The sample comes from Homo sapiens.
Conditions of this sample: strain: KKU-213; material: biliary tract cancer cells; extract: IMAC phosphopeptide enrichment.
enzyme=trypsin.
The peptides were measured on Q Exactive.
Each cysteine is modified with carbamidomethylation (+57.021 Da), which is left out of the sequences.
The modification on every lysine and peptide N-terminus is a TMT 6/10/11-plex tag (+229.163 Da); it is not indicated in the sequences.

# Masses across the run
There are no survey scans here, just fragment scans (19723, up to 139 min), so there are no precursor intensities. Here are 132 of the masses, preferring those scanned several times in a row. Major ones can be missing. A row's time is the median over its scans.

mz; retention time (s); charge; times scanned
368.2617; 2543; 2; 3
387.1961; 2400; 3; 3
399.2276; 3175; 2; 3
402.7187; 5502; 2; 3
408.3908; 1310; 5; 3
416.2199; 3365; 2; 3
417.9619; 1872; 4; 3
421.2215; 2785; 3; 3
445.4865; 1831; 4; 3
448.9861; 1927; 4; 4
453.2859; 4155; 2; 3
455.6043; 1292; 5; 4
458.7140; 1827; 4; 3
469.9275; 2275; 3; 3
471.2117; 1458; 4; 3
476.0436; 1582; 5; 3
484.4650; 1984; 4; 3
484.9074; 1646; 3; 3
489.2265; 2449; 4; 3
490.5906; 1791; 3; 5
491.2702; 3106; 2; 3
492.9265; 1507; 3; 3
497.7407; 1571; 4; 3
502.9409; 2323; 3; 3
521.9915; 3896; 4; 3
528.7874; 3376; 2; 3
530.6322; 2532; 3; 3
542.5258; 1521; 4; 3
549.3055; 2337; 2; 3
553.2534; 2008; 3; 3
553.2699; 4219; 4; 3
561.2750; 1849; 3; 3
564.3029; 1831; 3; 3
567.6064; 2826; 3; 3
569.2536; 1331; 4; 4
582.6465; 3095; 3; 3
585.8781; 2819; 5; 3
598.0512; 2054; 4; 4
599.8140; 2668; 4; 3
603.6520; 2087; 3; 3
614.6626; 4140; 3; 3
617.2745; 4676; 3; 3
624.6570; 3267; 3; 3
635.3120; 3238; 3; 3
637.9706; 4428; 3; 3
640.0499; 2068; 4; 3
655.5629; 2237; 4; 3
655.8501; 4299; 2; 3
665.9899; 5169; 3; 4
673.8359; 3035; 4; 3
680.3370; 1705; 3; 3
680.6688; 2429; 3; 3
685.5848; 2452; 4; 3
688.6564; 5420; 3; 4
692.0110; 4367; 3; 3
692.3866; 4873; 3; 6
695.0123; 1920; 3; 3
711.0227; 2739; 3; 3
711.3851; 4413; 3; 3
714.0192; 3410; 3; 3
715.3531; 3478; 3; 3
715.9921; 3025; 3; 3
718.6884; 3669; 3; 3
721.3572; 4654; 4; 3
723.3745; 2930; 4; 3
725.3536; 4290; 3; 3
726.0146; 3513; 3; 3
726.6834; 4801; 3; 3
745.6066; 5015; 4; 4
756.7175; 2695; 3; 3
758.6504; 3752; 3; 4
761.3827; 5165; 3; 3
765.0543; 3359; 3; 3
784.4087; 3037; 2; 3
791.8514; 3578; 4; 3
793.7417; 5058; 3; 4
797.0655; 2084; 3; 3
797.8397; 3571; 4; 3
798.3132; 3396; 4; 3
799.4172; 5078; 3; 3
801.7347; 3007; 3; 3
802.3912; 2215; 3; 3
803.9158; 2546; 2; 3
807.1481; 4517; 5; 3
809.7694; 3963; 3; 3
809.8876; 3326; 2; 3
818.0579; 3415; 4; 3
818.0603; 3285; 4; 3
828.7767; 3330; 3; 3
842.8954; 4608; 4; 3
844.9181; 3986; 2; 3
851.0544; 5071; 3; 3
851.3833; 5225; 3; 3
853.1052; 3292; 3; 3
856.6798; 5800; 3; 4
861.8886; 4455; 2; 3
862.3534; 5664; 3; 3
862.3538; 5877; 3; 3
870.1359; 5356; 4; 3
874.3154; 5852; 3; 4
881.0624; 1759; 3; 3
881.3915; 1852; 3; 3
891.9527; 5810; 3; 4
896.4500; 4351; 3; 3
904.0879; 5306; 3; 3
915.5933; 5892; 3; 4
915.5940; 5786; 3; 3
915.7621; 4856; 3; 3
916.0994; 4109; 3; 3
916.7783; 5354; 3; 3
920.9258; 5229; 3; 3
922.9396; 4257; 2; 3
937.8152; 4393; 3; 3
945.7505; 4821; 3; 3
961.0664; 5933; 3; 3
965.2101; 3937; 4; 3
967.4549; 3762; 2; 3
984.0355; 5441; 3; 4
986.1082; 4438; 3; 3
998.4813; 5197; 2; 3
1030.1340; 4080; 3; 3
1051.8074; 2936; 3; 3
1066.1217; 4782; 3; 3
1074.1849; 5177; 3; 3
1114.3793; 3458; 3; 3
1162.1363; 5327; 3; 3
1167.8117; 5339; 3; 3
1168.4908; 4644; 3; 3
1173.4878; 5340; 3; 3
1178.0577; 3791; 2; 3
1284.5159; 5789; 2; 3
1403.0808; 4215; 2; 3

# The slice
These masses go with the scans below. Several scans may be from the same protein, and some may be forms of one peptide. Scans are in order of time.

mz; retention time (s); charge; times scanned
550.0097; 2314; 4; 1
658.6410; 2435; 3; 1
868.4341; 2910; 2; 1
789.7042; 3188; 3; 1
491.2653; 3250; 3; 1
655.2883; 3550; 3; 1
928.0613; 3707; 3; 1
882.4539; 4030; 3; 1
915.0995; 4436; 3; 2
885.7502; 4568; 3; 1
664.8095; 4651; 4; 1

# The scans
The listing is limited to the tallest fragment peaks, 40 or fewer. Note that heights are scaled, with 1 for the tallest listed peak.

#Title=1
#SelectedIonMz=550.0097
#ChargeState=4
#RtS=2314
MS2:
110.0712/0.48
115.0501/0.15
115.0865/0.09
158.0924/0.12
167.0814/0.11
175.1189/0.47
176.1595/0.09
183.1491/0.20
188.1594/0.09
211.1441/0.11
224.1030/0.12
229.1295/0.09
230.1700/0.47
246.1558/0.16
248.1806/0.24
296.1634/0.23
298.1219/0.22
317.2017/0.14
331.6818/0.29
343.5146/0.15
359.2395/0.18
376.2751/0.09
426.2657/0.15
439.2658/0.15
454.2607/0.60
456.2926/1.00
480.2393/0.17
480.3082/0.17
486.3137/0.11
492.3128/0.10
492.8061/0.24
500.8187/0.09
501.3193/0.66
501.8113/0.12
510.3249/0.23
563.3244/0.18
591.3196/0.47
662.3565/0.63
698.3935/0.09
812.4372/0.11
Best candidate: SHHAPMS(ph)PGSSGGGGQPLAR
Assignment confidence: fairly high, 95%
Could also be: none in contention
Protein: AT-rich interactive domain-containing protein 1A (ARID1A, O14497)
Peaks accounted for: 110.0712 -> immonium H; 115.0501 -> internal GG; 158.0924 -> y1-17; 175.1189 -> y1; 183.1491 -> internal PL-28; 211.1441 -> internal PL; 229.1295 -> y2-17; 230.1700 -> intact tag; 246.1558 -> y2; 296.1634 -> b3^2; 317.2017 -> b1; 331.6818 -> b4^2; 359.2395 -> y3; 426.2657 -> a2; 439.2658 -> y4-17; 454.2607 -> b2; 456.2926 -> y4; 480.2393 -> b7-98^2; 563.3244 -> a3; 591.3196 -> b3; 662.3565 -> b4; 698.3935 -> y7; 812.4372 -> y9

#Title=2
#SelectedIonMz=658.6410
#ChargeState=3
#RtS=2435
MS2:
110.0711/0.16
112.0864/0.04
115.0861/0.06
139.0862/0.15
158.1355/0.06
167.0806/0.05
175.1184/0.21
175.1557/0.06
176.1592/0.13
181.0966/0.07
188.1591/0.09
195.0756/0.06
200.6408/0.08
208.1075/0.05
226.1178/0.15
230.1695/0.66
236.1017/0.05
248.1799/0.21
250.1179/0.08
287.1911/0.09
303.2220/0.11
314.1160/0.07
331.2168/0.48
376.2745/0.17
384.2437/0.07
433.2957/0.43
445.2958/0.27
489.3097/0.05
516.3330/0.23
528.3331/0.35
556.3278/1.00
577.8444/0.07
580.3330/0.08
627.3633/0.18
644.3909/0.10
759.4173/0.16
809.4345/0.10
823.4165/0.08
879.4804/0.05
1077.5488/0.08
Best candidate: TPQPSS(ph)PM(ox)DQM(ox)GK
Assignment confidence: medium, 75%
Could also be: TPQPS(ph)SPM(ox)DQM(ox)GK, very low, 25%
Protein: AT-rich interactive domain-containing protein 1A (ARID1A, O14497)
Fragments explained for the first candidate: 226.1178 -> internal PQ; 230.1695 -> intact tag; 303.2220 -> a1; 331.2168 -> b1; 376.2745 -> y1; 433.2957 -> y2; 516.3330 -> y3-64; 528.3331 -> a3; 556.3278 -> b3; 580.3330 -> y3; 644.3909 -> y4-64; 759.4173 -> y5-64; 809.4345 -> b6-98; 823.4165 -> y5

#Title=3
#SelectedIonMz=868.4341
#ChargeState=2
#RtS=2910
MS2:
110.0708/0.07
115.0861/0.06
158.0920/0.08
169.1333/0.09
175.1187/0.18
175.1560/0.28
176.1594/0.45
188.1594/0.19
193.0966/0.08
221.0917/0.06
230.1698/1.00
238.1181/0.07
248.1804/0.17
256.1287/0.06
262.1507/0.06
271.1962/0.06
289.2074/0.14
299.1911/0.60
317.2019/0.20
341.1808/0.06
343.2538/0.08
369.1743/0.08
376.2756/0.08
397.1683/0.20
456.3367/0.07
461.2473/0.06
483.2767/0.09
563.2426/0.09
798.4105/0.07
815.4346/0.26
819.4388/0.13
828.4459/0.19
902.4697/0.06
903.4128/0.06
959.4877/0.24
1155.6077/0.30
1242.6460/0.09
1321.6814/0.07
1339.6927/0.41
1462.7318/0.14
Best candidate: S(ph)PSPVGSPASVAQSR
Assignment confidence: high, 99%
Could also be: none in contention
Protein: AT-rich interactive domain-containing protein 1A (ARID1A, O14497)
Peaks accounted for: 158.0920 -> y1-17; 175.1187 -> y1; 230.1698 -> intact tag; 238.1181 -> internal SPA-18; 256.1287 -> internal SPA; 262.1507 -> y2; 341.1808 -> internal SPVG; 369.1743 -> a1; 397.1683 -> b1; 461.2473 -> y4; 483.2767 -> b3-98; 563.2426 -> b3-18; 798.4105 -> y8-17; 815.4346 -> y8; 819.4388 -> p-98^2; 902.4697 -> y9; 903.4128 -> b7-18; 959.4877 -> y10; 1155.6077 -> y12; 1242.6460 -> y13; 1321.6814 -> y14-18; 1339.6927 -> y14

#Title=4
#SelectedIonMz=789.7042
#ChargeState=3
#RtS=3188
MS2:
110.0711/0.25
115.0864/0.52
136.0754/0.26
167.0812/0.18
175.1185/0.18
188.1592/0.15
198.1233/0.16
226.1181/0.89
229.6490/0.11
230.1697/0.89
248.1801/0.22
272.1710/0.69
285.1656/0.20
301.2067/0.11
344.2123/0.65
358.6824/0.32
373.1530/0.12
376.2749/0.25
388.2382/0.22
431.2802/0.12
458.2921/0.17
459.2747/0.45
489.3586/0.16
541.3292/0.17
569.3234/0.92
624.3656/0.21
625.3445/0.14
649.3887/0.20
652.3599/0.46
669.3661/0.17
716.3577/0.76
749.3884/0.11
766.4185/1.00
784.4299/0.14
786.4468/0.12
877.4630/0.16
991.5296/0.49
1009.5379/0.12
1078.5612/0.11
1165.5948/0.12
Best candidate: NPQM(ox)PQYSSPQPGSALS(ph)PR
Assignment confidence: fairly high, 90%
Could also be: NPQM(ox)PQYSSPQPGS(ph)ALSPR, very low, 5%
Protein: AT-rich interactive domain-containing protein 1A (ARID1A, O14497)
Fragments explained for the first candidate: 136.0754 -> immonium Y; 175.1185 -> y1; 198.1233 -> internal PQ-28; 226.1181 -> internal PQ; 230.1697 -> intact tag; 272.1710 -> y2; 344.2123 -> b1; 373.1530 -> internal PQM(ox); 541.3292 -> a3; 569.3234 -> b3; 652.3599 -> b4-64; 669.3661 -> y7-98; 716.3577 -> b4; 766.4185 -> y8-98; 991.5296 -> y10-98; 1078.5612 -> y11-98; 1165.5948 -> y12-98

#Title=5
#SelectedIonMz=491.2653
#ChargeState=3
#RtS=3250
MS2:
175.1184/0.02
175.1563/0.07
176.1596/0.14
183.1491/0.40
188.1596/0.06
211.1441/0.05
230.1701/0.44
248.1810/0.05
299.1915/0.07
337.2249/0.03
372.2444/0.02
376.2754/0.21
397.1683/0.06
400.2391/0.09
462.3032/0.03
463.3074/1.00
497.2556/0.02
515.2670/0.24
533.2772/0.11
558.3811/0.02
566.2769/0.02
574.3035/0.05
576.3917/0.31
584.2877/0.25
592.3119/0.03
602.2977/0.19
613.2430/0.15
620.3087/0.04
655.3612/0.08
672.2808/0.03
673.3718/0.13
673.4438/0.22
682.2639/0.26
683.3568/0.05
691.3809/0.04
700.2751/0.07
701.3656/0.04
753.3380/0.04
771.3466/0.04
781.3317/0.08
Best candidate: S(ph)TDSVPISK
Assignment confidence: fairly high, 90%
Could also be: ST(ph)DSVPISK, very low, 5%
Protein: Transforming acidic coiled-coil-containing protein 2 (TACC2, O95359)
Fragments explained for the first candidate: 183.1491 -> internal PI-28; 211.1441 -> internal PI; 230.1701 -> intact tag; 337.2249 -> y4^2; 376.2754 -> y1; 397.1683 -> b1; 400.2391 -> b2-98; 463.3074 -> y2; 515.2670 -> b3-98; 558.3811 -> y3-18; 576.3917 -> y3; 602.2977 -> b4-98; 613.2430 -> b3; 672.2808 -> a4; 673.4438 -> y4; 682.2639 -> b4-18; 700.2751 -> b4; 701.3656 -> b5-98; 781.3317 -> b5-18

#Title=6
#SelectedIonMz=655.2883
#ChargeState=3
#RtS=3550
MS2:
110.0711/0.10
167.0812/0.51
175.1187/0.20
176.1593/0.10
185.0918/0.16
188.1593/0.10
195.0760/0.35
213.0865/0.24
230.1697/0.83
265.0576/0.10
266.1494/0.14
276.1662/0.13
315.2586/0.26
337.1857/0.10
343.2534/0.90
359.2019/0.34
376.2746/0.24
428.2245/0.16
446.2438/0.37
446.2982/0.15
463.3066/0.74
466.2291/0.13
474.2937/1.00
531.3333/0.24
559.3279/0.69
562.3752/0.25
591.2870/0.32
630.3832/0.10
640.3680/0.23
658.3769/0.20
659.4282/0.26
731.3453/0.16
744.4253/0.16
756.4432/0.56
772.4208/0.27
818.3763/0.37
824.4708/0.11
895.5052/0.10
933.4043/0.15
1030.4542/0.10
Best candidate: LMPSNPDSGM(ox)YS(ph)PSR
Assignment confidence: fairly high, 90%
Could also be: LMPSNPDS(ph)GM(ox)YSPSR, very low, 5%
Protein: AT-rich interactive domain-containing protein 1A (ARID1A, O14497)
Fragments explained for the first candidate: 175.1187 -> y1; 230.1697 -> intact tag; 315.2586 -> a1; 343.2534 -> b1; 359.2019 -> y3; 428.2245 -> y4-98; 446.2982 -> a2; 474.2937 -> b2; 591.2870 -> y5-98; 630.3832 -> a4; 640.3680 -> b4-18; 658.3769 -> b4; 744.4253 -> a5; 772.4208 -> b5

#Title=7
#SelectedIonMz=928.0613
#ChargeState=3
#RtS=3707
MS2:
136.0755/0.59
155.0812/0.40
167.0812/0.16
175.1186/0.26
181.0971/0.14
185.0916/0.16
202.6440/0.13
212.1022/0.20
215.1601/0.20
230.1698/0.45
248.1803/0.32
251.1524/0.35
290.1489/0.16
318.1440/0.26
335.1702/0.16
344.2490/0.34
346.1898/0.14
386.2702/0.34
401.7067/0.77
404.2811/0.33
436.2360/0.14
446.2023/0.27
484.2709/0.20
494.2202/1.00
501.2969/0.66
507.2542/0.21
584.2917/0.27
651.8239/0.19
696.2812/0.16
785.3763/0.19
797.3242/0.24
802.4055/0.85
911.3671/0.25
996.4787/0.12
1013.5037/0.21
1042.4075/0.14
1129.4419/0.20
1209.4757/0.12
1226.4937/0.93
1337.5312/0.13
Best candidate: RN(deam)S(ph)MTPNPGYQPSMNTSDMMGR
Assignment confidence: fairly high, 90%
Could also be: none in contention
Protein: AT-rich interactive domain-containing protein 1A (ARID1A, O14497)
Peaks accounted for: 136.0755 -> immonium Y; 155.0812 -> internal PG; 167.0812 -> internal PS-18; 175.1186 -> y1; 185.0916 -> internal PS; 212.1022 -> internal PN; 230.1698 -> intact tag; 251.1524 -> b2^2; 318.1440 -> internal PGY; 386.2702 -> b1; 401.7067 -> b5-98^2; 446.2023 -> internal PGYQ; 484.2709 -> b2-17; 494.2202 -> y4; 501.2969 -> b2; 507.2542 -> b7-98^2; 584.2917 -> b9-98^2; 696.2812 -> y6; 797.3242 -> y7; 802.4055 -> b5-98; 911.3671 -> y8; 1013.5037 -> b7-98; 1042.4075 -> y9; 1129.4419 -> y10; 1209.4757 -> y11-17; 1226.4937 -> y11; 1337.5312 -> y12-17

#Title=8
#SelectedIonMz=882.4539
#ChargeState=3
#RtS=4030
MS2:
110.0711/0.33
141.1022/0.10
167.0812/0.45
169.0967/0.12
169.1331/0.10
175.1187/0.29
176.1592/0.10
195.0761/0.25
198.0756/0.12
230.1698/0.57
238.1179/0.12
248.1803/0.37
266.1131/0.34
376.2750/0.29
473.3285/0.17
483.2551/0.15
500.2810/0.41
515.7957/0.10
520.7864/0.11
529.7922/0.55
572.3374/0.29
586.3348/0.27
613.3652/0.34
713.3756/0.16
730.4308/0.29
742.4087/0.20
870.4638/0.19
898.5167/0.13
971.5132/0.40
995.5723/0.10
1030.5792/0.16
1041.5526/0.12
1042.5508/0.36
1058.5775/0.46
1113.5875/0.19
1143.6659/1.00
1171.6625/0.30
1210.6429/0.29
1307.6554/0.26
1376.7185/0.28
Best candidate: SRQELASGLPS(ph)PAATQELPVER
Assignment confidence: high, 99%
Could also be: none in contention
Protein: Transforming acidic coiled-coil-containing protein 2 (TACC2, O95359)
Peaks accounted for: 141.1022 -> internal PA-28; 169.0967 -> internal PA; 175.1187 -> y1; 230.1698 -> intact tag; 483.2551 -> y4-17; 500.2810 -> y4; 520.7864 -> b8-18^2; 529.7922 -> b8^2; 586.3348 -> b9^2; 613.3652 -> y5; 713.3756 -> b4-17; 742.4087 -> y6; 870.4638 -> y7; 971.5132 -> y8; 1030.5792 -> a8; 1041.5526 -> b8-17; 1042.5508 -> y9; 1058.5775 -> b8; 1113.5875 -> y10; 1143.6659 -> a9; 1171.6625 -> b9; 1210.6429 -> y11; 1376.7185 -> y13-98

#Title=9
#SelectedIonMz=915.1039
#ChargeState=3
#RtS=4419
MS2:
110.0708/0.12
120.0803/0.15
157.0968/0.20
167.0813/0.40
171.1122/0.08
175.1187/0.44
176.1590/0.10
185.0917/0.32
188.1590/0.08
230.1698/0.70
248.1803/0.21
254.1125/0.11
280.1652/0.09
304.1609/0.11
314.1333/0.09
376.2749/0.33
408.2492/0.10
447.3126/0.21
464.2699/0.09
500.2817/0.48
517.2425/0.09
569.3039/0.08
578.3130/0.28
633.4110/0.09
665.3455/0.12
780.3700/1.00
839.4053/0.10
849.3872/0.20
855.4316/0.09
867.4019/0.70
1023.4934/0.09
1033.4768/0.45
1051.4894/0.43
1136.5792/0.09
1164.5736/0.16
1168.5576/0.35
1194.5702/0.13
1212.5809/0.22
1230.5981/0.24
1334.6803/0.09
Best candidate: SFNSDSPSIIGVPSETQTS(ph)PVER
Assignment confidence: fairly high, 95%
Could also be: none in contention
Protein: Uncharacterized protein KIAA1958 (KIAA1958, Q8N8K9)
Peaks accounted for: 120.0803 -> immonium F; 157.0968 -> internal GV; 167.0813 -> internal SP-18; 171.1122 -> internal IG; 175.1187 -> y1; 185.0917 -> internal SP; 230.1698 -> intact tag; 304.1609 -> y2; 314.1333 -> internal PSE; 464.2699 -> b2; 500.2817 -> y4; 569.3039 -> y5-98; 578.3130 -> b3; 665.3455 -> b4; 780.3700 -> b5; 839.4053 -> a6; 849.3872 -> b6-18; 867.4019 -> b6; 1023.4934 -> a8; 1033.4768 -> b8-18; 1051.4894 -> b8; 1136.5792 -> a9; 1164.5736 -> b9; 1212.5809 -> y11-98; 1334.6803 -> b11

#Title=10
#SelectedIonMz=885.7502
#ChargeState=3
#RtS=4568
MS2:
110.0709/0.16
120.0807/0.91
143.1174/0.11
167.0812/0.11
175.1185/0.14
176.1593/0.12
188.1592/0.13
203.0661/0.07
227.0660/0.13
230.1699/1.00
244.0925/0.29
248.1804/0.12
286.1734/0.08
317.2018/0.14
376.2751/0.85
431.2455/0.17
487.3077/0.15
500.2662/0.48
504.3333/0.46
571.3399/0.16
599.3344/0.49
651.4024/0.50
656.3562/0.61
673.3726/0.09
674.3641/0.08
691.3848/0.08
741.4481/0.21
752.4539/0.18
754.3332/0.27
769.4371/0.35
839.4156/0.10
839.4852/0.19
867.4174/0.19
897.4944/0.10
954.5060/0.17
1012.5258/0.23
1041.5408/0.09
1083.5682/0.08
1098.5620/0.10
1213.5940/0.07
Best candidate: SNS(ph)VGIQDAFNDGSDSTFQK
Assignment confidence: high, 99%
Could also be: none in contention
Protein: AT-rich interactive domain-containing protein 1A (ARID1A, O14497)
Peaks accounted for: 120.0807 -> immonium F; 203.0661 -> internal SD; 230.1699 -> intact tag; 244.0925 -> internal QD; 317.2018 -> b1; 376.2751 -> y1; 431.2455 -> b2; 487.3077 -> y2-17; 500.2662 -> b3-98; 504.3333 -> y2; 599.3344 -> b4-98; 651.4024 -> y3; 656.3562 -> b5-98; 752.4539 -> y4; 754.3332 -> b5; 769.4371 -> b6-98; 839.4852 -> y5; 867.4174 -> b6; 897.4944 -> b7-98; 954.5060 -> y6; 1012.5258 -> b8-98; 1041.5408 -> y7; 1083.5682 -> b9-98; 1098.5620 -> y8; 1213.5940 -> y9

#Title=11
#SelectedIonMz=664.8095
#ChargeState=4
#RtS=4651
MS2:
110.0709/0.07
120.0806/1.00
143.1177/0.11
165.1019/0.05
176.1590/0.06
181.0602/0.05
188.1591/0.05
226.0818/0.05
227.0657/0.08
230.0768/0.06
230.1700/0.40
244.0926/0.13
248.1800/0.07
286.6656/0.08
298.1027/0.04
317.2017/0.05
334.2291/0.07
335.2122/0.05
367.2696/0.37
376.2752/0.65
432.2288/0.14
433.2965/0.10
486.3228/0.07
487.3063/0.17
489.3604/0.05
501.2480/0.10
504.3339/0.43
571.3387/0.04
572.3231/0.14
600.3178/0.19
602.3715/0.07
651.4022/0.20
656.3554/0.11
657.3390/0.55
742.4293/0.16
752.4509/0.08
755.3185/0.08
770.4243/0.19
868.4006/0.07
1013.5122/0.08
Relative to scan 10, the neutral mass is about 0.98 Da heavier. The peaks in common include that scan's b1, y1, y2, y3 and y4. Shifted by that mass: scan 10's b2 to 432.2288.
Best candidate: SN(deam)SVGIQDAFNDGS(ph)DSTFQK
Assignment confidence: fairly high, 90%
Could also be: none in contention
Protein: AT-rich interactive domain-containing protein 1A (ARID1A, O14497)
Peaks accounted for: 120.0806 -> immonium F; 230.0768 -> internal ND; 230.1700 -> intact tag; 244.0926 -> internal QD; 317.2017 -> b1; 376.2752 -> y1; 432.2288 -> b2; 486.3228 -> y2-18; 487.3063 -> y2-17; 501.2480 -> b3-18; 504.3339 -> y2; 600.3178 -> b4-18; 651.4022 -> y3; 657.3390 -> b5-18; 752.4509 -> y4; 770.4243 -> b6-18; 1013.5122 -> b8-18

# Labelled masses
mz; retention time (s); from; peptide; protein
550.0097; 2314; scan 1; SHHAPMS(ph)PGSSGGGGQPLAR; ARID1A
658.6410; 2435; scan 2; TPQPSS(ph)PM(ox)DQM(ox)GK (site uncertain); ARID1A
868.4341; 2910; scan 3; S(ph)PSPVGSPASVAQSR; ARID1A
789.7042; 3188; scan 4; NPQM(ox)PQYSSPQPGSALS(ph)PR (site uncertain); ARID1A
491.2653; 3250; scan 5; S(ph)TDSVPISK (site uncertain); TACC2
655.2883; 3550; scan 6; LMPSNPDSGM(ox)YS(ph)PSR (site uncertain); ARID1A
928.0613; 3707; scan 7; RN(deam)S(ph)MTPNPGYQPSMNTSDMMGR; ARID1A
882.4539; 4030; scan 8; SRQELASGLPS(ph)PAATQELPVER; TACC2
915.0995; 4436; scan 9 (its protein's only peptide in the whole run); SFNSDSPSIIGVPSETQTS(ph)PVER; KIAA1958 (rests on one peptide)
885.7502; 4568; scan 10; SNS(ph)VGIQDAFNDGSDSTFQK; ARID1A
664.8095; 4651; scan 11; SN(deam)SVGIQDAFNDGS(ph)DSTFQK; ARID1A

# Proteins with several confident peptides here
- Scans 1, 2, 3, 4, 6, 7, 10 and 11: 7 peptides of AT-rich interactive domain-containing protein 1A (ARID1A, O14497). These scans cover residues 357-389, 696-710, 756-774, 1182-1223 and 1309-1323 of its 2285 residues.
- Scans 5 and 8: 2 peptides of Transforming acidic coiled-coil-containing protein 2 (TACC2, O95359). These scans cover residues 1552-1573 and 2072-2080 of its 2948 residues.